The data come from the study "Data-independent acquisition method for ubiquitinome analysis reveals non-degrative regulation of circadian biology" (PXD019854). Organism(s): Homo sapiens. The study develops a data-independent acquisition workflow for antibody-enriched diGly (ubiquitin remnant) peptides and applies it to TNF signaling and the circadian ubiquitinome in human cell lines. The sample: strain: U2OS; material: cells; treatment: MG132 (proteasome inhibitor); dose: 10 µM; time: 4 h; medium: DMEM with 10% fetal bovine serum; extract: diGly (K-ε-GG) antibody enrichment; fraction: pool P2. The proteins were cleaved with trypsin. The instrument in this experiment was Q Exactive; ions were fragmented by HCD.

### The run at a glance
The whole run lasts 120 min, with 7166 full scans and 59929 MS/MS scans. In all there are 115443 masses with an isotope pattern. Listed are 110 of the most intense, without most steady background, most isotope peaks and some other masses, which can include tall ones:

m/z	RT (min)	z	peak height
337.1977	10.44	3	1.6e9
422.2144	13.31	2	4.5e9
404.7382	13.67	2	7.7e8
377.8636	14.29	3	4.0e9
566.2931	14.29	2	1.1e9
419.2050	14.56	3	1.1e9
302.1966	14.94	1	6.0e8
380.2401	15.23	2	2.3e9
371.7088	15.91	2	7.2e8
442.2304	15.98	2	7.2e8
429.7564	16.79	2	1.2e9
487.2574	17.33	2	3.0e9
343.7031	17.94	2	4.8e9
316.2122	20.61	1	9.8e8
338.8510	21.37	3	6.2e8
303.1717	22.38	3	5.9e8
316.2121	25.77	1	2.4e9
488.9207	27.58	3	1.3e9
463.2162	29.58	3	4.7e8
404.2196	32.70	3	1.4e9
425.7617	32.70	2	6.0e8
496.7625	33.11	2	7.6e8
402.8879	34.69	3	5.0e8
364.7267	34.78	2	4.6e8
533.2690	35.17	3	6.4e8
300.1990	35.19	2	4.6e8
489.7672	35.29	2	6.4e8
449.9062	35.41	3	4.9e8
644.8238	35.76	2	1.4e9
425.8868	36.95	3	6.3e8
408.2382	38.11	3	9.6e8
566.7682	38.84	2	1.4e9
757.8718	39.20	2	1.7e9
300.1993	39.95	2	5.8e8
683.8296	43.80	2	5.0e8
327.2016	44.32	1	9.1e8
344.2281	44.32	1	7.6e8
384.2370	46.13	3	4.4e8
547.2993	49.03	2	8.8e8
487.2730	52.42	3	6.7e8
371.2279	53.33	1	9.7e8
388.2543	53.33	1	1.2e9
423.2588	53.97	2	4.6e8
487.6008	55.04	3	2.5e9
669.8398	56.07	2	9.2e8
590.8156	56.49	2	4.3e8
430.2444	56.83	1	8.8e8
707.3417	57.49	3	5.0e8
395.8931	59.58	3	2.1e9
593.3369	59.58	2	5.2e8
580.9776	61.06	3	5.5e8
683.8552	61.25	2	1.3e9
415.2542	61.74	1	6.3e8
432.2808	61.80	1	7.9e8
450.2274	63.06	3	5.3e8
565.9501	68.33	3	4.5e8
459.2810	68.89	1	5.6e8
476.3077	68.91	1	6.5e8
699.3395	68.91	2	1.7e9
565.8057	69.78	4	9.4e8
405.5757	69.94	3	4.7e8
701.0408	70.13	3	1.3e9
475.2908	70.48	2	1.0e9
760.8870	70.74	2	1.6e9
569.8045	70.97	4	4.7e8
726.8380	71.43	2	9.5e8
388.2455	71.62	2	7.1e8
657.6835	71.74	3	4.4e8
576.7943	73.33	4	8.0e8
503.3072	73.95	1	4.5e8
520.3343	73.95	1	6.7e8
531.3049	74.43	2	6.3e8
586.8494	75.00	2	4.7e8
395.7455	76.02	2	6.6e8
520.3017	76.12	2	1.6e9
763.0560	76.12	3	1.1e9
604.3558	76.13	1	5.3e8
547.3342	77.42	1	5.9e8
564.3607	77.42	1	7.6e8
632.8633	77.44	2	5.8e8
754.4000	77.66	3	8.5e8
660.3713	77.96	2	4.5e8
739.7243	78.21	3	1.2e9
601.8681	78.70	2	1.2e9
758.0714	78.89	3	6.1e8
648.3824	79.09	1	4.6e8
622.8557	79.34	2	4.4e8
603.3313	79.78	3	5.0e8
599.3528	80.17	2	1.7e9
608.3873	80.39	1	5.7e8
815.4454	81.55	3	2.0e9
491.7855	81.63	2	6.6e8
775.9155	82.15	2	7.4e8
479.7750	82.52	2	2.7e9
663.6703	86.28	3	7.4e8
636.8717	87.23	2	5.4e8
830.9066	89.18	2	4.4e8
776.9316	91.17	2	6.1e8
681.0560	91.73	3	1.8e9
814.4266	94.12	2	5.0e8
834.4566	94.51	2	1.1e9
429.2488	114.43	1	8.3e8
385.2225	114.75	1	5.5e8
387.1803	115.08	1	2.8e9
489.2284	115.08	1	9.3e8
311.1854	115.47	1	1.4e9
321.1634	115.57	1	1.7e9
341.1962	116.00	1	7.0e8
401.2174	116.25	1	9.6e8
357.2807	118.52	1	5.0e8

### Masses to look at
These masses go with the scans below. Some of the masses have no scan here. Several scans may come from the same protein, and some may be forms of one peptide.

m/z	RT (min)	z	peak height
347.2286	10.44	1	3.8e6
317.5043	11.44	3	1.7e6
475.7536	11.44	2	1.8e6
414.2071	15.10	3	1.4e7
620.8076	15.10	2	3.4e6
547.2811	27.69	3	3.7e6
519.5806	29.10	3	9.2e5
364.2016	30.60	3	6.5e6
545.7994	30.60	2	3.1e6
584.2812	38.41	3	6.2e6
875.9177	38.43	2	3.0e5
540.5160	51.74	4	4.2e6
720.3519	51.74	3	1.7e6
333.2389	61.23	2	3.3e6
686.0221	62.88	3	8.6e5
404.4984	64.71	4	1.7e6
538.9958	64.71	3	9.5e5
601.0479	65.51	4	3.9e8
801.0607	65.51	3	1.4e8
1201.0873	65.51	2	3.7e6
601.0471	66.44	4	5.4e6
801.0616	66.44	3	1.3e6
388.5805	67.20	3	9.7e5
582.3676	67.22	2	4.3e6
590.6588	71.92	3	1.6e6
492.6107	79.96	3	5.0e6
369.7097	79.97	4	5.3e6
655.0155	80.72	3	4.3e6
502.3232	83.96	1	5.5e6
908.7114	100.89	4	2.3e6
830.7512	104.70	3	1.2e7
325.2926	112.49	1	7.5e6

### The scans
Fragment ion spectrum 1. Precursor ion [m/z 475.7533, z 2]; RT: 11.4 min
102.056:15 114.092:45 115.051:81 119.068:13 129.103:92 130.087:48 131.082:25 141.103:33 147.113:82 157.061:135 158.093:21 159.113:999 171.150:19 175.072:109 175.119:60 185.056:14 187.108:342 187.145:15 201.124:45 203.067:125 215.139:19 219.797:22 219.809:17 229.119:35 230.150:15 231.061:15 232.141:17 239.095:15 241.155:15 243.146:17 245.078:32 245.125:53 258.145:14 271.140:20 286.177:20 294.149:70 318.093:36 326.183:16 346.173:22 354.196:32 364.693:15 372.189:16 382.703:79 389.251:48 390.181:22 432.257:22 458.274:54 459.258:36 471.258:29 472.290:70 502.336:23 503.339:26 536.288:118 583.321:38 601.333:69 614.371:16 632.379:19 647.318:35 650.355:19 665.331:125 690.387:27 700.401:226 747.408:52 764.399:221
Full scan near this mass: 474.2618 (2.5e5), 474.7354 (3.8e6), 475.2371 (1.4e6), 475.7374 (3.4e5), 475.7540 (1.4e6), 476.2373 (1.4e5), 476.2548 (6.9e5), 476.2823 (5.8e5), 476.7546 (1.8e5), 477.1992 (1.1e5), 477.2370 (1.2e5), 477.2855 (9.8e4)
Ions assigned: {"102.056": "Imm-E", "129.103": "y1-18", "130.087": "y1-17", "147.113": "y1", "159.113": "a2", "187.108": "b2", "201.124": "VE-28 internal", "229.119": "VE internal", "230.150": "y2-64", "286.177": "b3", "294.149": "y2", "372.189": "EK[GG] internal", "382.703": "y5^2+", "390.181": "K[GG]M[Oxidation] internal", "471.258": "VEK[GG] internal", "472.290": "y3-64", "536.288": "y3", "601.333": "y4-64", "647.318": "y4-18", "665.331": "y4", "700.401": "y5-64", "764.399": "y5"}
ID: SVVEK[GG]M[Oxidation]K
ID confidence: 99%
Source protein: Checkpoint protein HUS1 (HUS1, O60921)

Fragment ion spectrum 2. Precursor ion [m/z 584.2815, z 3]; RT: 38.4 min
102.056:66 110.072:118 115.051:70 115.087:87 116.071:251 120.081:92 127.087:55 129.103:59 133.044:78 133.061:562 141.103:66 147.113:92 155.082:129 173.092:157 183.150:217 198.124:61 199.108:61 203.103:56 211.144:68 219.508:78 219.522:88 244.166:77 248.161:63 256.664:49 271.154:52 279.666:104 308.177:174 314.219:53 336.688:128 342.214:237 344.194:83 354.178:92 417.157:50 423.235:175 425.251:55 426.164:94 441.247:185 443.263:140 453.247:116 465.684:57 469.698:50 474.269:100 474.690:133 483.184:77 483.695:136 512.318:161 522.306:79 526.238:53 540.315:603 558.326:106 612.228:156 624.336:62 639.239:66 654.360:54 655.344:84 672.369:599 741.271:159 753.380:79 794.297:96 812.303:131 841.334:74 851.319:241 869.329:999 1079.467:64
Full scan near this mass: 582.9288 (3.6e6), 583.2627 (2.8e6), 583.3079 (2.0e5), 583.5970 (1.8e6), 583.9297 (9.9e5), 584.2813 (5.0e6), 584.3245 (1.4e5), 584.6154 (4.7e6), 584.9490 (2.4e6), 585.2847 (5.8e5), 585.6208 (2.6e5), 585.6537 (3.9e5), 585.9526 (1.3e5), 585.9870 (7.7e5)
Ions assigned: {"102.056": "Imm-E", "110.072": "Imm-H", "115.051": "y1-18", "127.087": "GP-28 internal", "133.061": "y1", "155.082": "GP internal", "183.150": "PL-28 internal", "199.108": "PT internal", "203.103": "a2", "211.144": "PL internal", "314.219": "K[GG]V-28 internal", "336.688": "y5^2+", "342.214": "K[GG]V internal", "344.194": "TK[GG] internal", "423.235": "PTK[GG]-18 internal", "425.251": "TK[GG]V-18 internal", "426.164": "b8-18^2+", "441.247": "PTK[GG] internal", "443.263": "TK[GG]V internal", "474.269": "y3", "474.690": "b9-18^2+", "483.184": "b4", "483.695": "b9^2+", "540.315": "PTK[GG]V internal", "612.228": "b5", "654.360": "y5-18", "655.344": "y5-17", "672.369": "y5", "741.271": "b6", "794.297": "b7-18", "812.303": "b7", "841.334": "a8", "851.319": "b8-18", "869.329": "b8", "1079.467": "b10"}
ID: TEDHEEAGPLPTK[GG]VN
ID confidence: 99%
Source protein: Transmembrane protein 59 (TMEM59, Q9BXS4)

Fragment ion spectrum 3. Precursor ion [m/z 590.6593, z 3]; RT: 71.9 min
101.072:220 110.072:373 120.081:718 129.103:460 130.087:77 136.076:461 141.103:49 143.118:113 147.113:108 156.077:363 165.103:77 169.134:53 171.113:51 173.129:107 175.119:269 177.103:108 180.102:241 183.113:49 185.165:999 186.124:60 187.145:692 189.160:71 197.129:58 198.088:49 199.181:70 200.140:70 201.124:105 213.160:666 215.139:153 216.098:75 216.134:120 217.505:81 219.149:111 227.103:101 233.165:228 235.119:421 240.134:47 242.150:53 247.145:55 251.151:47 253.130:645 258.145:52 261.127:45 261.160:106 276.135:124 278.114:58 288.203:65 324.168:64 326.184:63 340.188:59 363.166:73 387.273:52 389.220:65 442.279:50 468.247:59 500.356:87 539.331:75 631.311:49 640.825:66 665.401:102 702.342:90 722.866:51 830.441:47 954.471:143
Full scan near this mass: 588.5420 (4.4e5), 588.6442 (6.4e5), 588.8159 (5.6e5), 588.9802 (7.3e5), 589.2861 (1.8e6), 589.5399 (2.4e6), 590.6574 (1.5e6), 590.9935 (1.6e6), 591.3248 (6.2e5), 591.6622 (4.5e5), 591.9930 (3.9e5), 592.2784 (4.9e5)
Ions assigned: {"101.072": "Imm-Q", "110.072": "Imm-H", "120.081": "Imm-F", "136.076": "Imm-Y", "156.077": "y1", "185.165": "a2", "198.088": "QS-18 internal", "213.160": "b2", "216.098": "QS internal", "216.134": "SK internal", "227.103": "PE internal", "233.165": "IF-28 internal", "235.119": "y2-18", "242.150": "IQ internal", "253.130": "y2", "261.160": "IF internal", "276.135": "FQ internal", "324.168": "y3", "340.188": "PEI internal", "363.166": "FQS internal", "389.220": "IFQ internal", "468.247": "PEIQ internal", "631.311": "PEIQY internal", "640.825": "y11-17^2+", "722.866": "y12^2+", "954.471": "y8"}
ID: IVIFQSKPEIQYAPH
ID confidence: 75%
Source protein: Transmembrane protein 59 (TMEM59, Q9BXS4), if the peptide is right

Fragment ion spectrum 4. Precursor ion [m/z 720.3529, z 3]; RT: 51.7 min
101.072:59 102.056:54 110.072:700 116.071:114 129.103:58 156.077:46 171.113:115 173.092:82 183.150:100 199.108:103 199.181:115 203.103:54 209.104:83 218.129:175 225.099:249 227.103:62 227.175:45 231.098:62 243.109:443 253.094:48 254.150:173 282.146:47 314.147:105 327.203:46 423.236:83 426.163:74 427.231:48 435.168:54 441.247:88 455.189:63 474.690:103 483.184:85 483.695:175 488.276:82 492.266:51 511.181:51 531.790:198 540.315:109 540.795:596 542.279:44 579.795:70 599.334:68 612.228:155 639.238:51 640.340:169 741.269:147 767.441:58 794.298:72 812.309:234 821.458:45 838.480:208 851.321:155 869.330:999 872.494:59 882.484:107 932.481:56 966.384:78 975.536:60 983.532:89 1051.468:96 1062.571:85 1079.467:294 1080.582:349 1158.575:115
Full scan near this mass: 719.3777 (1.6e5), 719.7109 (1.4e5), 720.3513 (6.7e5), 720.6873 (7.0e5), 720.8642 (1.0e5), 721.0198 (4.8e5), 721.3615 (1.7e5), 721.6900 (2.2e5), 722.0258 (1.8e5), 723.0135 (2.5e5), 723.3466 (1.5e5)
Relative to scan 2, the neutral mass is about 408.21 Da heavier. Recurring here: that scan's b4, b5, b6, b7, b8, b9^2+ and b10. Shifted by that mass, divided by the ion's charge: that scan's y3 to 882.484 (y7 here), y5 to 1080.582 (y9 here), y5^2+ to 540.795 (y9^2+ here).
Ions assigned: {"102.056": "Imm-E", "110.072": "Imm-H", "171.113": "PT-28 internal", "199.108": "PT internal", "203.103": "a2", "209.104": "AH internal", "225.099": "y2-18", "231.098": "b2", "243.109": "y2", "253.094": "DH internal", "314.147": "y3", "327.203": "VNL internal", "423.236": "PTK[GG]-18 internal", "426.163": "b8-18^2+", "427.231": "y4", "435.168": "b8^2+", "441.247": "PTK[GG] internal", "455.189": "a4", "474.690": "b9-18^2+", "483.184": "b4", "483.695": "b9^2+", "492.266": "y8^2+", "511.181": "EDHE internal", "531.790": "y9-18^2+", "540.315": "PTK[GG]V internal", "540.795": "y9^2+", "612.228": "b5", "640.340": "y6", "741.269": "b6", "767.441": "PTK[GG]VNL internal", "794.298": "b7-18", "812.309": "b7", "851.321": "b8-18", "869.330": "b8", "882.484": "y7", "966.384": "b9", "983.532": "y8", "1051.468": "a10", "1062.571": "y9-18", "1079.467": "b10", "1080.582": "y9"}
ID: TEDHEEAGPLPTK[GG]VNLAHS
ID confidence: 99%
Source protein: Transmembrane protein 59 (TMEM59, Q9BXS4)

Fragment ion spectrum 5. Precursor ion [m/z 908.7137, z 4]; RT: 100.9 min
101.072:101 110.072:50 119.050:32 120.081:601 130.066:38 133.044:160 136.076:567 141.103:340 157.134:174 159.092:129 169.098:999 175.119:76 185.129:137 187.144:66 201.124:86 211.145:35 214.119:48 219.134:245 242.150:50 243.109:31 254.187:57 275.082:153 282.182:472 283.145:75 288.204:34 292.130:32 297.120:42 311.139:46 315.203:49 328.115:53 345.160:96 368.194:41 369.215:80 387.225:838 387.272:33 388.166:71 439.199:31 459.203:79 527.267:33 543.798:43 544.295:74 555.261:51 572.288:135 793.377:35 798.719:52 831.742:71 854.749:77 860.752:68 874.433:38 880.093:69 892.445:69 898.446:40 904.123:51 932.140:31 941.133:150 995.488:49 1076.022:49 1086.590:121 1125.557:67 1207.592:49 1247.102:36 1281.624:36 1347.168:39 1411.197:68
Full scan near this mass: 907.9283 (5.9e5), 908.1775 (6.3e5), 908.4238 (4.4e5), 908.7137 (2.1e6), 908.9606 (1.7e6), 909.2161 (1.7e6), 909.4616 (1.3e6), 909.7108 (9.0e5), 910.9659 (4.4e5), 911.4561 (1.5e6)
Ions assigned: {"101.072": "Imm-Q", "110.072": "Imm-H", "120.081": "Imm-F", "133.044": "Imm-C(cam)", "136.076": "Imm-Y", "141.103": "PA-28 internal", "157.134": "a2", "169.098": "PA internal", "185.129": "b2", "201.124": "y2-18", "211.145": "IP internal", "214.119": "VN internal", "219.134": "y2", "242.150": "LQ internal", "275.082": "C[Carbamidomethyl]N internal", "282.182": "IPA internal", "283.145": "YF-28 internal", "292.130": "QY internal", "311.139": "YF internal", "345.160": "b3", "369.215": "y4-18", "387.225": "y4", "388.166": "LC[Carbamidomethyl]N internal", "439.199": "QYF internal", "459.203": "b4", "544.295": "a5", "555.261": "b5-17", "572.288": "b5", "798.719": "b19^3+", "831.742": "b20^3+", "860.752": "b21^3+", "898.446": "b22^3+", "941.133": "b23^3+", "995.488": "b24^3+", "1247.102": "b20^2+", "1281.624": "b21-18^2+", "1347.168": "b22^2+", "1411.197": "b23^2+"}
ID: ALC[Carbamidomethyl]NIVNNK[GG]M[Oxidation]VHFDLLHEDVSLQYFIPALS via the M+1 peak
ID confidence: 85%
Source protein: Checkpoint protein HUS1 (HUS1, O60921)

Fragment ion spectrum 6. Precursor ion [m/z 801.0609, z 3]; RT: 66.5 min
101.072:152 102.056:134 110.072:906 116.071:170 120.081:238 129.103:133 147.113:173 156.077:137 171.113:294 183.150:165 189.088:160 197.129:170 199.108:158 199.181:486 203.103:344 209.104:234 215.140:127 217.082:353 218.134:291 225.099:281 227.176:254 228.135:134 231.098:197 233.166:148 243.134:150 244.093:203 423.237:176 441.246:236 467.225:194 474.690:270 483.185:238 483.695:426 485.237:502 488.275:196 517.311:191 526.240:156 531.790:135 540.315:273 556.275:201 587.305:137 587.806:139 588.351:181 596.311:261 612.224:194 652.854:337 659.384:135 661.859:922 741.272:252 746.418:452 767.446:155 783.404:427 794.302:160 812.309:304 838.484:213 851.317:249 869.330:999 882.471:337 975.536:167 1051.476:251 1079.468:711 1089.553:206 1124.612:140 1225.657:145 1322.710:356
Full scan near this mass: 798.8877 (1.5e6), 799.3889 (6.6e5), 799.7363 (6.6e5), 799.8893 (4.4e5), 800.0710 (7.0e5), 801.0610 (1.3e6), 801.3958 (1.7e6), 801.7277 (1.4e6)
Compared with scan 4, the neutral mass is about 242.12 Da heavier. Shared peaks include scan 4's b2, b4, b5, b6, b7, b8, b9^2+ and b10. Shifted by that mass: that scan's y2 to 485.237 (y4 here), y3 to 556.275 (y5 here), y6 to 882.471 (y8 here), y7 to 1124.612 (y9 here), y8 to 1225.657 (y10 here).
Ions assigned: {"102.056": "Imm-E", "110.072": "Imm-H", "171.113": "PT-28 internal", "189.088": "SE-28 internal", "199.108": "PT internal", "203.103": "a2", "209.104": "AH internal", "217.082": "SE internal", "225.099": "HS internal", "228.135": "NL internal", "231.098": "b2", "243.134": "y2-18", "423.237": "PTK[GG]-18 internal", "441.246": "PTK[GG] internal", "467.225": "y4-18", "474.690": "b9-18^2+", "483.185": "b4", "483.695": "b9^2+", "485.237": "y4", "540.315": "PTK[GG]V internal", "556.275": "y5", "612.224": "b5", "652.854": "y11-18^2+", "661.859": "y11^2+", "741.272": "b6", "767.446": "PTK[GG]VNL internal", "783.404": "y7", "794.302": "b7-18", "812.309": "b7", "851.317": "b8-18", "869.330": "b8", "882.471": "y8", "1051.476": "a10", "1079.468": "b10", "1124.612": "y9", "1225.657": "y10", "1322.710": "y11"}
ID: TEDHEEAGPLPTK[GG]VNLAHSEI
ID confidence: 99%
Source protein: Transmembrane protein 59 (TMEM59, Q9BXS4)

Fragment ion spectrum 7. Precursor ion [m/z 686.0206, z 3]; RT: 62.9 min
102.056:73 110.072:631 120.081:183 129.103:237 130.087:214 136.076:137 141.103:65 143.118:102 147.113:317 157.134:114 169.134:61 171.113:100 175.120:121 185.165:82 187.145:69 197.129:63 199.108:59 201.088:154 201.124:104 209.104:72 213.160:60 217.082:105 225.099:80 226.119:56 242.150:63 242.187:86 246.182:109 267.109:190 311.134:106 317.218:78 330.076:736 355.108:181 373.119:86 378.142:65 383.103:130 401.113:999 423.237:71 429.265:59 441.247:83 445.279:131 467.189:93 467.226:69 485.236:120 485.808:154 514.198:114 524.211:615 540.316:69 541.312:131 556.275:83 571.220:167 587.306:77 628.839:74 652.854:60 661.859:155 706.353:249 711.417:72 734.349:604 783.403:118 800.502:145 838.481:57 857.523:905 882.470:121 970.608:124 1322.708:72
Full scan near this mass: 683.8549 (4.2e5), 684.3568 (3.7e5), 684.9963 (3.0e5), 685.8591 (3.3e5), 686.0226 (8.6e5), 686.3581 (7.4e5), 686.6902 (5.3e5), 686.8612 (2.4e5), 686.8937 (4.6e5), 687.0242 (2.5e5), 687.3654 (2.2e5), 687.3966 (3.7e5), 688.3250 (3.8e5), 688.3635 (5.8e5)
Against scan 6, this peptide measures about 345.12 Da lighter. Recurring here: that scan's y4, y5, y7, y8, y11 and y11^2+. Moved by the same mass, divided by the ion's charge: that scan's b5 to 267.109 (b2 here), b7 to 467.189 (b4 here), b8 to 524.211 (b5 here), b9^2+ to 311.134 (b6^2+ here), b10 to 734.349 (b7 here).
Ions assigned: {"102.056": "Imm-E", "110.072": "Imm-H", "226.119": "AGP internal", "267.109": "b2", "311.134": "b6^2+", "378.142": "b3-18", "423.237": "PTK[GG]-18 internal", "441.247": "PTK[GG] internal", "467.189": "b4", "467.226": "y4-18", "485.236": "y4", "524.211": "b5", "540.316": "PTK[GG]V internal", "556.275": "y5", "652.854": "y11-18^2+", "661.859": "y11^2+", "706.353": "a7", "734.349": "b7", "783.403": "y7", "882.470": "y8", "1322.708": "y11"}
ID: HEEAGPLPTK[GG]VNLAHSEI
ID confidence: 99%
Source protein: Transmembrane protein 59 (TMEM59, Q9BXS4)

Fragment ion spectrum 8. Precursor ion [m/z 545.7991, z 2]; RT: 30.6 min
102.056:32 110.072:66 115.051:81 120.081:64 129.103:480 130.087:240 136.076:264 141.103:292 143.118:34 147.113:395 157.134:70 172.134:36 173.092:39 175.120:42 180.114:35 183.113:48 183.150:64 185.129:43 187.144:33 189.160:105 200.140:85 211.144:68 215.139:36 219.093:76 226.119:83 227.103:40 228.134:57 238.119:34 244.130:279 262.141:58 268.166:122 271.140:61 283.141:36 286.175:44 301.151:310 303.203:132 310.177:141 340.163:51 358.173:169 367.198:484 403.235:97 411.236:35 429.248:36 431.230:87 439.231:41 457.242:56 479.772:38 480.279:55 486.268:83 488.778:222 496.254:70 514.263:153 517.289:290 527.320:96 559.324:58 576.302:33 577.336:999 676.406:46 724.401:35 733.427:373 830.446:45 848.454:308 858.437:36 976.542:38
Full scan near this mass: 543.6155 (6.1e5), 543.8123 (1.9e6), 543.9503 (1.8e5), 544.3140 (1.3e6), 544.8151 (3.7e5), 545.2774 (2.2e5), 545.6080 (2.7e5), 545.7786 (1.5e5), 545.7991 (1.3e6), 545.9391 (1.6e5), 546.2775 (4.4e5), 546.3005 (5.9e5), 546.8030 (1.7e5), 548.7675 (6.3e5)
Ions assigned: {"129.103": "y1-18", "130.087": "y1-17", "136.076": "Imm-Y", "147.113": "y1", "183.150": "PI-28 internal", "211.144": "PI internal", "268.166": "PIG internal", "310.177": "y2", "340.163": "b2-18", "358.173": "b2", "367.198": "y3", "431.230": "PIGY internal", "480.279": "y4", "486.268": "a4", "496.254": "b4-18", "514.263": "b4", "577.336": "y5", "676.406": "y6", "724.401": "b6", "733.427": "y7", "830.446": "y8-18", "848.454": "y8"}
ID: K[GG]DGVPIGYK
ID confidence: 99%
Source protein: Peptidyl-prolyl cis-trans isomerase H (PPIH, O43447)

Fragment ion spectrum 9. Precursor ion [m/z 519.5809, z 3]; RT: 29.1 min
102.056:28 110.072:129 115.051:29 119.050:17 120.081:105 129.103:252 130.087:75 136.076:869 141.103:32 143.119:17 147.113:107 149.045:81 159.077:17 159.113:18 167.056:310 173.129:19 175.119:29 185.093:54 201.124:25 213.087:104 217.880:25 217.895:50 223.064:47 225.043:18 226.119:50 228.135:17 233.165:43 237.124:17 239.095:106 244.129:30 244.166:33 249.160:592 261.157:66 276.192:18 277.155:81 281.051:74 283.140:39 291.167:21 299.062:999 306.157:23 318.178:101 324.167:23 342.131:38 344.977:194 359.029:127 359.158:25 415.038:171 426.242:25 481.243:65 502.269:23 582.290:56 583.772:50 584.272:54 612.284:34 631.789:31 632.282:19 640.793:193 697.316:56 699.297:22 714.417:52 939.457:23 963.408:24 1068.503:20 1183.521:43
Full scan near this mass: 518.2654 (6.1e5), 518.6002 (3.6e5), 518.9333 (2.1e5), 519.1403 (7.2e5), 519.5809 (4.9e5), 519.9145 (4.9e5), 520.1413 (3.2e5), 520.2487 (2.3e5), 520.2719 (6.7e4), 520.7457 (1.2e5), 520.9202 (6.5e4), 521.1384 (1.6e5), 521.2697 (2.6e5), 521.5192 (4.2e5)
Ions assigned: {"102.056": "Imm-E", "129.103": "y1-18", "130.087": "y1-17", "136.076": "Imm-Y", "147.113": "y1", "244.129": "y2-17", "249.160": "a2", "261.157": "y2", "277.155": "b2", "318.178": "y3", "342.131": "PDE internal", "481.243": "y4", "582.290": "y5", "584.272": "PDEK[GG] internal", "631.789": "y10-18^2+", "632.282": "y10-17^2+", "640.793": "y10^2+", "697.316": "y6", "699.297": "PDEK[GG]D internal", "939.457": "y7", "1068.503": "y8", "1183.521": "y9"}
ID: YLPDEK[GG]DTYGNK
ID confidence: 99%
Source protein: Proto-oncogene c-Rel (REL, Q04864)

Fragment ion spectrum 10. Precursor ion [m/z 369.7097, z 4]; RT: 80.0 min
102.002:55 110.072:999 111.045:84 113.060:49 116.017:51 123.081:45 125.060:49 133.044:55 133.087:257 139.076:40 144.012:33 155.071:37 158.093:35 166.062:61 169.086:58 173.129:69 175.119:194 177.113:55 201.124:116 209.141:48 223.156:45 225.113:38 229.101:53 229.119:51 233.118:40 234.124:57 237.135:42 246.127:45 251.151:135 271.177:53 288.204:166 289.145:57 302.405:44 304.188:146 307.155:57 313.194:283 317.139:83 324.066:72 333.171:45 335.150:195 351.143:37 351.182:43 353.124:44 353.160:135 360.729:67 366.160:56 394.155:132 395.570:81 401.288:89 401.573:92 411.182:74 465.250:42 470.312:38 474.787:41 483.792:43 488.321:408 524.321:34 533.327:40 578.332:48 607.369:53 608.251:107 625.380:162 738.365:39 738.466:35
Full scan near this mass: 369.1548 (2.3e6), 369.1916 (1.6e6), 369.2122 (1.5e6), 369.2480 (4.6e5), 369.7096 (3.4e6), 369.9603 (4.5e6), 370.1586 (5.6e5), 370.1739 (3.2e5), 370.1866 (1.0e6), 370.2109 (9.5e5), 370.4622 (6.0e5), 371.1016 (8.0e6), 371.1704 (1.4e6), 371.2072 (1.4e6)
Ions assigned: {"110.072": "Imm-H", "133.044": "a1", "158.093": "y1-17", "173.129": "SI-28 internal", "175.119": "y1", "201.124": "SI internal", "209.141": "HV-28 internal", "223.156": "LH-28 internal", "229.119": "DL internal", "237.135": "HV internal", "246.127": "a2", "251.151": "LH internal", "271.177": "y2-17", "288.204": "y2", "304.188": "y5-18^2+", "313.194": "y5^2+", "360.729": "y6-18^2+", "401.288": "y3", "401.573": "y10^3+", "411.182": "b3", "465.250": "LHVD internal", "470.312": "y4-18", "474.787": "y8-18^2+", "483.792": "y8^2+", "488.321": "y4", "524.321": "y9-18^2+", "533.327": "y9^2+", "607.369": "y5-18", "625.380": "y5", "738.365": "b6", "738.466": "y6"}
ID: C[Carbamidomethyl]LHVDLLHSILR
ID confidence: 99%
Source protein: Multidrug resistance-associated protein 1 (ABCC1, P33527)

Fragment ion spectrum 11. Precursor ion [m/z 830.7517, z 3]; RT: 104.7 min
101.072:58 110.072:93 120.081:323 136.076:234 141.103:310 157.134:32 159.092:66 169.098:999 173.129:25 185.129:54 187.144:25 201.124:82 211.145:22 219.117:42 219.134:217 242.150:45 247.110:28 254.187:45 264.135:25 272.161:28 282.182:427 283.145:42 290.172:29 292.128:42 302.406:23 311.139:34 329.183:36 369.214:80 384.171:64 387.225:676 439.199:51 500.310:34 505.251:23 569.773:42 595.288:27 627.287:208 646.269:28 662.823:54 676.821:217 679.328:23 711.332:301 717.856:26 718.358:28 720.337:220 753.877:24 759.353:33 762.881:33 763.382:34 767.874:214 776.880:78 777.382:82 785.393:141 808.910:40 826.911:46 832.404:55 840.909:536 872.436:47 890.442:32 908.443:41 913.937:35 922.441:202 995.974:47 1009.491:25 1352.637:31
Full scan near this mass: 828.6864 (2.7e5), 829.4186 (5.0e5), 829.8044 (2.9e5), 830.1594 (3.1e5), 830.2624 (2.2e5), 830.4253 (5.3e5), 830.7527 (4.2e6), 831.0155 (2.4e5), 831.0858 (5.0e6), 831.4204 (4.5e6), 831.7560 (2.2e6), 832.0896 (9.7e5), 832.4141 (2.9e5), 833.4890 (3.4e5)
Ions assigned: {"101.072": "Imm-Q", "110.072": "Imm-H", "120.081": "Imm-F", "136.076": "Imm-Y", "141.103": "PA-28 internal", "157.134": "AL-28 internal", "169.098": "PA internal", "185.129": "AL internal", "201.124": "y2-18", "211.145": "IP internal", "219.117": "a2", "219.134": "y2", "242.150": "LQ internal", "247.110": "b2", "264.135": "QY-28 internal", "272.161": "y3-18", "282.182": "IPA internal", "283.145": "YF-28 internal", "290.172": "y3", "292.128": "QY internal", "311.139": "YF internal", "329.183": "SLQ internal", "369.214": "y4-18", "384.171": "b3", "387.225": "y4", "439.199": "QYF internal", "500.310": "y5", "505.251": "b8^2+", "569.773": "b9^2+", "627.287": "b10^2+", "646.269": "b5", "676.821": "b11^2+", "711.332": "b12-18^2+", "720.337": "b12^2+", "759.353": "b6", "767.874": "b13-18^2+", "776.880": "b13^2+", "777.382": "b13^2+ M+1", "840.909": "b14^2+", "872.436": "b7", "922.441": "b15^2+", "995.974": "b16^2+", "1009.491": "b8", "1352.637": "b11"}
ID: M[Oxidation]VHFDLLHEDVSLQYFIPALS
ID confidence: 99%
Source protein: Checkpoint protein HUS1 (HUS1, O60921)

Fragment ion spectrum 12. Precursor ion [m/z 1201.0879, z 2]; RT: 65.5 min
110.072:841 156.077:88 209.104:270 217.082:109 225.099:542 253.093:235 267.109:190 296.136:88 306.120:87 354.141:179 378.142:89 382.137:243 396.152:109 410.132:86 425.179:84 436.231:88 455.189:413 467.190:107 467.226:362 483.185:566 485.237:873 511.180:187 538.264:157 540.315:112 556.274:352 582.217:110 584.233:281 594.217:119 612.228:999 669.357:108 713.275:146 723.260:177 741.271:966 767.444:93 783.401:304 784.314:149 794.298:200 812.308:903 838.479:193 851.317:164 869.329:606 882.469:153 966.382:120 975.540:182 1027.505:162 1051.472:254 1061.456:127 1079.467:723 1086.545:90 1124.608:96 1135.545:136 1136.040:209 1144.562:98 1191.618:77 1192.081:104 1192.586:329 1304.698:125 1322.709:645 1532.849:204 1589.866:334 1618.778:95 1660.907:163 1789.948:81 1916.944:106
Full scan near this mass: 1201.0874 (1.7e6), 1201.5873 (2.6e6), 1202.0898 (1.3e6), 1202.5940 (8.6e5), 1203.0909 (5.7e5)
The same neutral mass as scan 6, in a different charge state. Shared peaks include scan 6's b8, b10, y4, y5, y7, y8, y9 and y11.
Ions assigned: {"110.072": "Imm-H", "209.104": "AH internal", "217.082": "SE internal", "225.099": "HS internal", "253.093": "DH internal", "267.109": "HE internal", "296.136": "AHS internal", "354.141": "HSE internal", "378.142": "HEE-18 internal", "382.137": "EDH internal", "396.152": "HEE internal", "425.179": "AHSE internal", "436.231": "NLAH internal", "455.189": "a4", "467.190": "HEEA internal", "467.226": "y4-18", "483.185": "b4", "485.237": "y4", "511.180": "EDHE internal", "538.264": "y5-18", "540.315": "PTK[GG]V internal", "556.274": "y5", "584.233": "a5", "594.217": "b5-18", "612.228": "b5", "669.357": "y6", "713.275": "a6", "723.260": "b6-18", "741.271": "b6", "767.444": "PTK[GG]VNL internal", "783.401": "y7", "784.314": "a7", "794.298": "b7-18", "812.308": "b7", "851.317": "b8-18", "869.329": "b8", "882.469": "y8", "966.382": "b9", "1027.505": "b18^2+", "1051.472": "a10", "1061.456": "b10-18", "1079.467": "b10", "1124.608": "y9", "1135.545": "b20^2+", "1136.040": "b20^2+ M+1", "1192.081": "prec-18^2+", "1304.698": "y11-18", "1322.709": "y11", "1532.849": "y13", "1589.866": "y14", "1618.778": "b14", "1660.907": "y15", "1789.948": "y16", "1916.944": "b17"}
ID: TEDHEEAGPLPTK[GG]VNLAHSEI
ID confidence: 99%
Source protein: Transmembrane protein 59 (TMEM59, Q9BXS4)

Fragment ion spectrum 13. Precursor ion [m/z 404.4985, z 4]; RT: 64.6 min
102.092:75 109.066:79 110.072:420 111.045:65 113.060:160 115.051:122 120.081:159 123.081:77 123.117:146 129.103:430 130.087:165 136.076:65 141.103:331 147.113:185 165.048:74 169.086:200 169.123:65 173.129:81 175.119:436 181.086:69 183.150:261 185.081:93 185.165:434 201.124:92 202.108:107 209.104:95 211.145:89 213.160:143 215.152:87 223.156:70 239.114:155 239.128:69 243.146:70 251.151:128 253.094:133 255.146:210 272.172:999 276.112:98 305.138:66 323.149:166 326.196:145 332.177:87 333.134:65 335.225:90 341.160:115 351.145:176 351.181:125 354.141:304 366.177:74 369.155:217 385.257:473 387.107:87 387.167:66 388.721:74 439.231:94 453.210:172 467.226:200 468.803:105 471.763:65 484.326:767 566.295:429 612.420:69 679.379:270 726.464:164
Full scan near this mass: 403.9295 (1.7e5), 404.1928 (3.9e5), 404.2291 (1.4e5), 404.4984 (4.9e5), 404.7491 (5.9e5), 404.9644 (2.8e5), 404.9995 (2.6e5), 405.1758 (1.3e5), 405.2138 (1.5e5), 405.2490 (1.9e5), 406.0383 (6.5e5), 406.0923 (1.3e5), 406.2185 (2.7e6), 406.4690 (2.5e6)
Ions assigned: {"110.072": "Imm-H", "173.129": "VT-28 internal", "175.119": "y1", "183.150": "IP-28 internal", "185.165": "a2", "201.124": "VT internal", "211.145": "IP internal", "213.160": "b2", "239.114": "TH internal", "253.094": "HD internal", "255.146": "y2-17", "272.172": "y2", "326.196": "y10^4+", "354.141": "THD internal", "366.177": "HDI internal", "385.257": "y3", "388.721": "b7^2+", "453.210": "VTHD internal", "467.226": "THDI internal", "468.803": "y7^2+", "484.326": "y4", "566.295": "b5", "679.379": "b6", "726.464": "y5"}
ID: IVTHDIPIK[GG]VIPR
ID confidence: 99%
Source protein: Checkpoint protein HUS1 (HUS1, O60921)

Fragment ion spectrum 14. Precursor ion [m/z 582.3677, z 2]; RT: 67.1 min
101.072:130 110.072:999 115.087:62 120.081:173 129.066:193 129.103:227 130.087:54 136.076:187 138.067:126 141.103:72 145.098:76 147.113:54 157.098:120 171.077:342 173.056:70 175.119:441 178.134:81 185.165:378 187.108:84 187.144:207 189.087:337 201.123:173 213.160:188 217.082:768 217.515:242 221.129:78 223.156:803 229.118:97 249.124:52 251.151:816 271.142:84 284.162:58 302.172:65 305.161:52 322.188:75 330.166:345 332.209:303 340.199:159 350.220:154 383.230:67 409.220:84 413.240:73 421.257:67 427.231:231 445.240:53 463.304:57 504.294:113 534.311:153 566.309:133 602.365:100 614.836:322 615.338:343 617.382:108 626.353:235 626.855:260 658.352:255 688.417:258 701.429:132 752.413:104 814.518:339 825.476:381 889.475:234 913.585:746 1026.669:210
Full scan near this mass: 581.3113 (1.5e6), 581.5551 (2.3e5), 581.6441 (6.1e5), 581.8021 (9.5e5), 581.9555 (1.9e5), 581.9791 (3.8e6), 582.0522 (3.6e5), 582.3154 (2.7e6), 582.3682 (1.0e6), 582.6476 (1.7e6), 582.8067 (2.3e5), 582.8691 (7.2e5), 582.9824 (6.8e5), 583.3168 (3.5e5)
Ions assigned: {"110.072": "Imm-H", "175.119": "y1", "223.156": "a2", "251.151": "b2", "332.209": "b3-18", "350.220": "b3", "463.304": "b4", "602.365": "y5", "701.429": "y6", "814.518": "y7", "913.585": "y8", "1026.669": "y9"}
ID: HLVLVVNTLR
ID confidence: 99%
Source protein: SERTA domain-containing protein 1 (SERTAD1, Q9UHV2)

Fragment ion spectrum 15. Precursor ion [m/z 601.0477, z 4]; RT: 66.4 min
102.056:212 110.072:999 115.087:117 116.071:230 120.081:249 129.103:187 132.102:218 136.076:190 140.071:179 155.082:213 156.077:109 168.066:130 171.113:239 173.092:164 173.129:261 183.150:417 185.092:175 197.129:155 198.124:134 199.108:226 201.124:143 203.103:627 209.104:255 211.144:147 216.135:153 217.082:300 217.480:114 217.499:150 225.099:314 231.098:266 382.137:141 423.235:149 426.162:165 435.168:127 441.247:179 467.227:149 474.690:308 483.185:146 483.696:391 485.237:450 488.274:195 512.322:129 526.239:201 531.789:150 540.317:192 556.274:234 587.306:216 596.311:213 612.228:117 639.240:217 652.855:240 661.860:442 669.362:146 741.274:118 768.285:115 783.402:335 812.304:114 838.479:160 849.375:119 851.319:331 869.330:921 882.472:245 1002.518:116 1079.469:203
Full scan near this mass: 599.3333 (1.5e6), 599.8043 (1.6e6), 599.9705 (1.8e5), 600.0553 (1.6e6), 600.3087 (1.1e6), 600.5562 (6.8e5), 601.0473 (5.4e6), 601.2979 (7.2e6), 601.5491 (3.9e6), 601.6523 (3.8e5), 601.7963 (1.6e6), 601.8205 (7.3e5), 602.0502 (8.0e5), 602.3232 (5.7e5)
The same neutral mass as scan 12, in a different charge state. Shared peaks include scan 12's b7, b8, b10, y4, y5, y6, y7 and y8.
Ions assigned: {"102.056": "Imm-E", "110.072": "Imm-H", "132.102": "y1", "155.082": "GP internal", "171.113": "PT-28 internal", "183.150": "PL-28 internal", "199.108": "PT internal", "203.103": "a2", "209.104": "AH internal", "211.144": "PL internal", "217.082": "SE internal", "225.099": "HS internal", "231.098": "b2", "382.137": "EDH internal", "423.235": "PTK[GG]-18 internal", "426.162": "b8-18^2+", "435.168": "b8^2+", "441.247": "PTK[GG] internal", "467.227": "y4-18", "474.690": "b9-18^2+", "483.185": "b4", "483.696": "b9^2+", "485.237": "y4", "540.317": "PTK[GG]V internal", "556.274": "y5", "612.228": "b5", "652.855": "y11-18^2+", "661.860": "y11^2+", "669.362": "y6", "741.274": "b6", "783.402": "y7", "812.304": "b7", "851.319": "b8-18", "869.330": "b8", "882.472": "y8", "1079.469": "b10"}
ID: TEDHEEAGPLPTK[GG]VNLAHSEI
ID confidence: 99%
Source protein: Transmembrane protein 59 (TMEM59, Q9BXS4)

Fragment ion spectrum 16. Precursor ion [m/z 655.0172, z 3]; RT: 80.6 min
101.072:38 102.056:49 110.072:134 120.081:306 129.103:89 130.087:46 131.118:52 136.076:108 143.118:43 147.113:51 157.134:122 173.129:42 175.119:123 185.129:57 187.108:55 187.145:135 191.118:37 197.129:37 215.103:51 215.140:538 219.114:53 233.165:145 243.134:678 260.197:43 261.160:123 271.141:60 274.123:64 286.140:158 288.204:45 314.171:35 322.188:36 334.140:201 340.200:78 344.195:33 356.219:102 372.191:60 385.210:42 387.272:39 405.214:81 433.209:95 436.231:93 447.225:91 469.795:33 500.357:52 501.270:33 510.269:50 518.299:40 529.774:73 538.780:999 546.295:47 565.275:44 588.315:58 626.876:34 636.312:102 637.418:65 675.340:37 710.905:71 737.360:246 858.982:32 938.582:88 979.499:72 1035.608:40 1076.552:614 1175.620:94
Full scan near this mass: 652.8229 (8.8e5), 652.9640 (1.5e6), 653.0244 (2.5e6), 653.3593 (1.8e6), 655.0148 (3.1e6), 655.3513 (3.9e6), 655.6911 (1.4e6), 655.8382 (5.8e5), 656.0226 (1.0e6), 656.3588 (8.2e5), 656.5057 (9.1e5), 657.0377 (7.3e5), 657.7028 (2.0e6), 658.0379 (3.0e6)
Ions assigned: {"102.056": "Imm-E", "120.081": "Imm-F", "175.119": "y1", "187.108": "DV-28 internal", "191.118": "FA-28 internal", "197.129": "VP internal", "215.103": "DV internal", "215.140": "a2", "219.114": "FA internal", "233.165": "LF-28 internal", "243.134": "b2", "261.160": "LF internal", "286.140": "ADV internal", "314.171": "DVV internal", "322.188": "y2", "334.140": "FAD internal", "340.200": "PK[GG] internal", "344.195": "K[GG]T internal", "356.219": "b3", "385.210": "ADVV internal", "433.209": "FADV internal", "436.231": "y3", "447.225": "LFAD internal", "529.774": "y8-18^2+", "538.780": "y8^2+", "565.275": "y4", "588.315": "y9^2+", "636.312": "y5", "737.360": "y6", "979.499": "y7", "1076.552": "y8", "1175.620": "y9"}
ID: IELFADVVPK[GG]TAENFR
ID confidence: 99%
Source protein: Peptidyl-prolyl cis-trans isomerase H (PPIH, O43447)

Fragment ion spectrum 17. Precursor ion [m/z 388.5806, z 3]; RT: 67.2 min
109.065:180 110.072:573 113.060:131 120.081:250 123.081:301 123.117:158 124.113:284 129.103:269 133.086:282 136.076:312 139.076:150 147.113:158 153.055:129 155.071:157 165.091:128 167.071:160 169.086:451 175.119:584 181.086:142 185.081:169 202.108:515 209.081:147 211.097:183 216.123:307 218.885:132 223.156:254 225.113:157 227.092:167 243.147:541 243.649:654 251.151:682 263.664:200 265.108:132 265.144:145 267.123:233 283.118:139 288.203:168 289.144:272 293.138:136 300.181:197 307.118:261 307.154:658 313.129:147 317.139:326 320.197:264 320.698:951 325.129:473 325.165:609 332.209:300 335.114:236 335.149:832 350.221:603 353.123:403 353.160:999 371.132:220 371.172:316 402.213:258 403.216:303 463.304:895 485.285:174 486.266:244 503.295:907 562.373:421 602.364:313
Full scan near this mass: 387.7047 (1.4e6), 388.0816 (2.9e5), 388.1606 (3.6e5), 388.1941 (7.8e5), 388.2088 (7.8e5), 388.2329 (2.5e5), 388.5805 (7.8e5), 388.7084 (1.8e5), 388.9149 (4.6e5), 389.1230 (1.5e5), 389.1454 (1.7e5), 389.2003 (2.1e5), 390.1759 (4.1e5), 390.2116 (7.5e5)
Same neutral mass as scan 14, in a different charge state and at about the same time. The peaks in common include that scan's b2, b3, b4, y1 and y5.
Ions assigned: {"110.072": "Imm-H", "175.119": "y1", "223.156": "a2", "243.147": "y4-18^2+", "251.151": "b2", "288.203": "y2", "332.209": "b3-18", "350.221": "b3", "463.304": "b4", "485.285": "y4-18", "486.266": "y4-17", "503.295": "y4", "562.373": "b5", "602.364": "y5"}
ID: HLVLVVNTLR
ID confidence: 99%
Source protein: SERTA domain-containing protein 1 (SERTAD1, Q9UHV2)

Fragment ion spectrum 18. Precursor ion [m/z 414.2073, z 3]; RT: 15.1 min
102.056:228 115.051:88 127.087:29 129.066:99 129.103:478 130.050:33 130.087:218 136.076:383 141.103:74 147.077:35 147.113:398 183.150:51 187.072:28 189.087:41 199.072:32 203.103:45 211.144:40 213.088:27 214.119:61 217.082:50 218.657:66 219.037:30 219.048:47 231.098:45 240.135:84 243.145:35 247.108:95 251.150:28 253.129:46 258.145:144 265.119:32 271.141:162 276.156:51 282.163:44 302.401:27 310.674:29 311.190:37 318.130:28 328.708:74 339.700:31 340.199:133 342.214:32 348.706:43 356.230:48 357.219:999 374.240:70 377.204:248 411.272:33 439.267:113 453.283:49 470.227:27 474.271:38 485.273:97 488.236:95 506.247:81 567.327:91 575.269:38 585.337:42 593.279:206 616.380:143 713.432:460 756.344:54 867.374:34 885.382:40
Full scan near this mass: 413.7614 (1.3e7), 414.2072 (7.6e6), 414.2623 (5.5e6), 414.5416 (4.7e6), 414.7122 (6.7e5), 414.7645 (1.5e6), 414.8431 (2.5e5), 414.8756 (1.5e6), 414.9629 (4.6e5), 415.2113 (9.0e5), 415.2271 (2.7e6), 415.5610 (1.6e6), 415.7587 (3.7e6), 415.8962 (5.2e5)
Ions assigned: {"102.056": "Imm-E", "129.103": "y1-18", "130.087": "y1-17", "136.076": "Imm-Y", "147.113": "y1", "258.145": "y2-18", "276.156": "y2", "318.130": "SET internal", "356.230": "b2", "377.204": "y3", "485.273": "b3", "488.236": "y4-18", "506.247": "y4", "575.269": "y5-18", "593.279": "y5", "756.344": "y6", "867.374": "y7-18", "885.382": "y7"}
ID: LK[GG]EYSETEK
ID confidence: 99%
Source protein: Multidrug resistance-associated protein 1 (ABCC1, P33527)

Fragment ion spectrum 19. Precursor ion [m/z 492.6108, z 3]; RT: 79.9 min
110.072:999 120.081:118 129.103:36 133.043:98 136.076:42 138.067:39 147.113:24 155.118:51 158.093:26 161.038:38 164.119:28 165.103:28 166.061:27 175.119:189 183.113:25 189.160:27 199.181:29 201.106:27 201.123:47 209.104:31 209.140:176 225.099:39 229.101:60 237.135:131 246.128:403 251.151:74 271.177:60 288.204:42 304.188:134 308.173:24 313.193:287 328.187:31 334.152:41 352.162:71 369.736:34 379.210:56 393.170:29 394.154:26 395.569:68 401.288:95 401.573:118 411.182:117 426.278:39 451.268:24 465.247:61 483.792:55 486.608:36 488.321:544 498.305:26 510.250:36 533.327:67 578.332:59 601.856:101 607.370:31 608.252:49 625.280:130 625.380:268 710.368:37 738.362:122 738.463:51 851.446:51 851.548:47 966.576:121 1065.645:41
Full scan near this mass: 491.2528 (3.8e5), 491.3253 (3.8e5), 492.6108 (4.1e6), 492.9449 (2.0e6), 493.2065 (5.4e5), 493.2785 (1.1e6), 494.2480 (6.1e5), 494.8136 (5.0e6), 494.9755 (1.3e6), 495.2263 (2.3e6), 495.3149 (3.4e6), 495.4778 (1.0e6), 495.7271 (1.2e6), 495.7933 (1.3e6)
Same neutral mass as scan 10, at another charge and at about the same time. Recurring here: that scan's y3, y4, y5, y5^2+, y6, y8^2+, y9^2+ and y10^3+.
Ions assigned: {"110.072": "Imm-H", "133.043": "a1", "158.093": "y1-17", "175.119": "y1", "183.113": "SI-18 internal", "201.123": "SI internal", "209.140": "HV-28 internal", "225.099": "HS internal", "237.135": "HV internal", "246.128": "a2", "251.151": "LH internal", "271.177": "y2-17", "288.204": "y2", "304.188": "y5-18^2+", "313.193": "y5^2+", "328.187": "VDL internal", "352.162": "HVD internal", "369.736": "y6^2+", "393.170": "b3-18", "401.288": "y3", "401.573": "y10^3+", "411.182": "b3", "426.278": "y7^2+", "451.268": "LLHS internal", "465.247": "LHVD internal", "483.792": "y8^2+", "486.608": "prec-18^3+", "488.321": "y4", "510.250": "b4", "533.327": "y9^2+", "601.856": "y10^2+", "607.370": "y5-18", "625.280": "b5", "625.380": "y5", "710.368": "a6", "738.362": "b6", "738.463": "y6", "851.446": "b7", "851.548": "y7", "966.576": "y8", "1065.645": "y9"}
ID: C[Carbamidomethyl]LHVDLLHSILR
ID confidence: 99%
Source protein: Multidrug resistance-associated protein 1 (ABCC1, P33527)

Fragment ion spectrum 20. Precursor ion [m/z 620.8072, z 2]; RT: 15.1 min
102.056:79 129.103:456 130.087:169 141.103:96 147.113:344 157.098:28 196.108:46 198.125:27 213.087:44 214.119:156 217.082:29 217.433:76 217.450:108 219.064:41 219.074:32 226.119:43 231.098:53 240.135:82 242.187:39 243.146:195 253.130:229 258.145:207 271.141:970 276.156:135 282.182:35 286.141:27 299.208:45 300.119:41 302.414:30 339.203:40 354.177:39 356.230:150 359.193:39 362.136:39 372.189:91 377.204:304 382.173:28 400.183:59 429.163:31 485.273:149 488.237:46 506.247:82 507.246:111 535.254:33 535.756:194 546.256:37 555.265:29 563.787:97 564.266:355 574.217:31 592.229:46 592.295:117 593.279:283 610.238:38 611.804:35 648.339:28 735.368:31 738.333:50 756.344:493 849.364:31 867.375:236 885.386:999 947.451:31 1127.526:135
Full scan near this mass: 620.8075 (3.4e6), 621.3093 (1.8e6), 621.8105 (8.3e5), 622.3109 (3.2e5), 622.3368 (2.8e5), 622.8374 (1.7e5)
Same neutral mass as scan 18, in a different charge state and at about the same time. Shared peaks include that scan's b3, y1, y2, y3, y4, y5, y6 and y7.
Ions assigned: {"102.056": "Imm-E", "129.103": "y1-18", "130.087": "y1-17", "147.113": "y1", "213.087": "ET-18 internal", "217.082": "SE internal", "231.098": "ET internal", "258.145": "y2-18", "276.156": "y2", "339.203": "b2-17", "354.177": "K[GG]E-18 internal", "356.230": "b2", "359.193": "y3-18", "372.189": "K[GG]E internal", "377.204": "y3", "485.273": "b3", "488.237": "y4-18", "506.247": "y4", "535.254": "K[GG]EY internal", "555.265": "y8-18^2+", "564.266": "y8^2+", "593.279": "y5", "611.804": "prec-18^2+", "648.339": "b4", "735.368": "b5", "738.333": "y6-18", "756.344": "y6", "867.375": "y7-18", "885.386": "y7", "947.451": "b7-18", "1127.526": "y8"}
ID: LK[GG]EYSETEK
ID confidence: 99%
Source protein: Multidrug resistance-associated protein 1 (ABCC1, P33527)

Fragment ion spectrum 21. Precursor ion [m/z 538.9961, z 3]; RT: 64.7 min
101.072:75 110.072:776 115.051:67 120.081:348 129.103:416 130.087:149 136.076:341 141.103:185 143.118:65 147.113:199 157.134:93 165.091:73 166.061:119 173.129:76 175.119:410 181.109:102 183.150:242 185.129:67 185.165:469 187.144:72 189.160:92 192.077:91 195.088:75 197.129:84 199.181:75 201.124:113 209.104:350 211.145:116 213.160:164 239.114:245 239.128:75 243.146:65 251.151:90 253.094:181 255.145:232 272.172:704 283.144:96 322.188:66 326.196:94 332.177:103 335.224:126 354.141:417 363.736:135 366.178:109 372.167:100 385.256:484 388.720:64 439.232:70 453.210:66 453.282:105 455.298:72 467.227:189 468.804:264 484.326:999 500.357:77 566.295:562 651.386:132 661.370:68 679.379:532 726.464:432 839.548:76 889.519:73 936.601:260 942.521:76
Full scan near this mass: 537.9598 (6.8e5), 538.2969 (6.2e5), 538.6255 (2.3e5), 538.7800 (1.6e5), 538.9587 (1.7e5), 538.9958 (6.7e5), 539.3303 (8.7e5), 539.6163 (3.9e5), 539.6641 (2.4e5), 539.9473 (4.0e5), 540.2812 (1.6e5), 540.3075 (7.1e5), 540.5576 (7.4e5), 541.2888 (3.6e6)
Same neutral mass as scan 13, in a different charge state and at about the same time. The peaks in common include that scan's b6, b7^2+, y1, y2, y3, y4, y5 and y7^2+.
Ions assigned: {"110.072": "Imm-H", "173.129": "VT-28 internal", "175.119": "y1", "183.150": "IP-28 internal", "185.165": "a2", "201.124": "VT internal", "211.145": "IP internal", "213.160": "b2", "239.114": "TH internal", "253.094": "HD internal", "255.145": "y2-17", "272.172": "y2", "354.141": "THD internal", "363.736": "y5^2+", "366.178": "HDI internal", "385.256": "y3", "388.720": "b7^2+", "453.210": "VTHD internal", "453.282": "PIK[GG] internal", "455.298": "IK[GG]V internal", "467.227": "THDI internal", "468.804": "y7^2+", "484.326": "y4", "566.295": "b5", "651.386": "y10^2+", "661.370": "b6-18", "679.379": "b6", "726.464": "y5", "839.548": "y6", "889.519": "b8", "936.601": "y7"}
ID: IVTHDIPIK[GG]VIPR
ID confidence: 99%
Source protein: Checkpoint protein HUS1 (HUS1, O60921)

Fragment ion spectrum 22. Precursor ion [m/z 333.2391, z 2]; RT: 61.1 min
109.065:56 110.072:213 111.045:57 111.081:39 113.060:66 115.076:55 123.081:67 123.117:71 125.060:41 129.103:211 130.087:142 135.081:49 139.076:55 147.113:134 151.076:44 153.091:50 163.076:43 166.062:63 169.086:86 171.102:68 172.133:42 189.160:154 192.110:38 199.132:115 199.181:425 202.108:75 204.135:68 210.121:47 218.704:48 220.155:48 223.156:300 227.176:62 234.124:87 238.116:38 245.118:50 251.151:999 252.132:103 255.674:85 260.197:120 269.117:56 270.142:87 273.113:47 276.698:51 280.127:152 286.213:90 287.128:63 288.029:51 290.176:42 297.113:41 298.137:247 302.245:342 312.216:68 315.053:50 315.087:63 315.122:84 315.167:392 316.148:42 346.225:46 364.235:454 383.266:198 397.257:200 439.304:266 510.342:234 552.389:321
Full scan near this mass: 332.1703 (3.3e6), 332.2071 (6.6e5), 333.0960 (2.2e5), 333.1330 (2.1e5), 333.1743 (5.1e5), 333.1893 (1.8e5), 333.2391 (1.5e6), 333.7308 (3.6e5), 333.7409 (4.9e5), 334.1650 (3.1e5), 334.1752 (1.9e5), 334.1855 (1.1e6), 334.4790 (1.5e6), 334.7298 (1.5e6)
Ions assigned: -
ID: no reliable match

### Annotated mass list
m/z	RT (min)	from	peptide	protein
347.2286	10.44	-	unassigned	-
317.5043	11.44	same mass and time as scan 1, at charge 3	SVVEK[GG]M[Oxidation]K	HUS1
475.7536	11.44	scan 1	SVVEK[GG]M[Oxidation]K	HUS1
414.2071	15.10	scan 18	LK[GG]EYSETEK	ABCC1
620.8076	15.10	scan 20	LK[GG]EYSETEK	ABCC1
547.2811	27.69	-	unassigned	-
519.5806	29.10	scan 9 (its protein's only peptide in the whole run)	YLPDEK[GG]DTYGNK	REL (rests on one peptide)
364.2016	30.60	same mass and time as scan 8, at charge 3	K[GG]DGVPIGYK	PPIH
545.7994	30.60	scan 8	K[GG]DGVPIGYK	PPIH
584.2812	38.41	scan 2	TEDHEEAGPLPTK[GG]VN	TMEM59
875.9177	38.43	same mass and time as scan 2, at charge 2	TEDHEEAGPLPTK[GG]VN	TMEM59
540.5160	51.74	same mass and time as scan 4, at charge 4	TEDHEEAGPLPTK[GG]VNLAHS	TMEM59
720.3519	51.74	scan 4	TEDHEEAGPLPTK[GG]VNLAHS	TMEM59
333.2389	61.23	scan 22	unassigned	-
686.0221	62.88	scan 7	HEEAGPLPTK[GG]VNLAHSEI	TMEM59
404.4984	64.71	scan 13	IVTHDIPIK[GG]VIPR	HUS1
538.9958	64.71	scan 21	IVTHDIPIK[GG]VIPR	HUS1
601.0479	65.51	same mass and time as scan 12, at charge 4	TEDHEEAGPLPTK[GG]VNLAHSEI	TMEM59
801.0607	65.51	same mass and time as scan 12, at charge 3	TEDHEEAGPLPTK[GG]VNLAHSEI	TMEM59
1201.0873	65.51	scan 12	TEDHEEAGPLPTK[GG]VNLAHSEI	TMEM59
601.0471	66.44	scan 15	TEDHEEAGPLPTK[GG]VNLAHSEI	TMEM59
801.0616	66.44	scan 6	TEDHEEAGPLPTK[GG]VNLAHSEI	TMEM59
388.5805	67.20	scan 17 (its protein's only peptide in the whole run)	HLVLVVNTLR	SERTAD1 (rests on one peptide)
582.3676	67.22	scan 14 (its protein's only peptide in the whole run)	HLVLVVNTLR	SERTAD1 (rests on one peptide)
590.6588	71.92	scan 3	IVIFQSKPEIQYAPH (uncertain)	TMEM59, if the peptide is right
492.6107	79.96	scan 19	C[Carbamidomethyl]LHVDLLHSILR	ABCC1
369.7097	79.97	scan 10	C[Carbamidomethyl]LHVDLLHSILR	ABCC1
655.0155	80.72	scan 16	IELFADVVPK[GG]TAENFR	PPIH
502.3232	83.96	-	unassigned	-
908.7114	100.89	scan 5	ALC[Carbamidomethyl]NIVNNK[GG]M[Oxidation]VHFDLLHEDVSLQYFIPALS via the M+1 peak	HUS1
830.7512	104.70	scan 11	M[Oxidation]VHFDLLHEDVSLQYFIPALS	HUS1
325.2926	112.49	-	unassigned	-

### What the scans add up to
- Scans 1, 5, 11, 13 and 21: 4 peptides of Checkpoint protein HUS1 (HUS1, O60921). These scans cover residues 128-140, 168-174 and 251-280 of its 280 residues.
- Scans 2, 4, 6, 7, 12 and 15: 4 peptides of Transmembrane protein 59 (TMEM59, Q9BXS4). These scans cover residues 303-323 of its 323 residues. Scan 3 may belong here too.
- Scans 8 and 16: 2 peptides of Peptidyl-prolyl cis-trans isomerase H (PPIH, O43447). These scans cover residues 29-44 and 53-61 of its 177 residues.
- Scans 10, 18, 19 and 20: 2 peptides of Multidrug resistance-associated protein 1 (ABCC1, P33527). These scans cover residues 1047-1058 and 1264-1272 of its 1531 residues.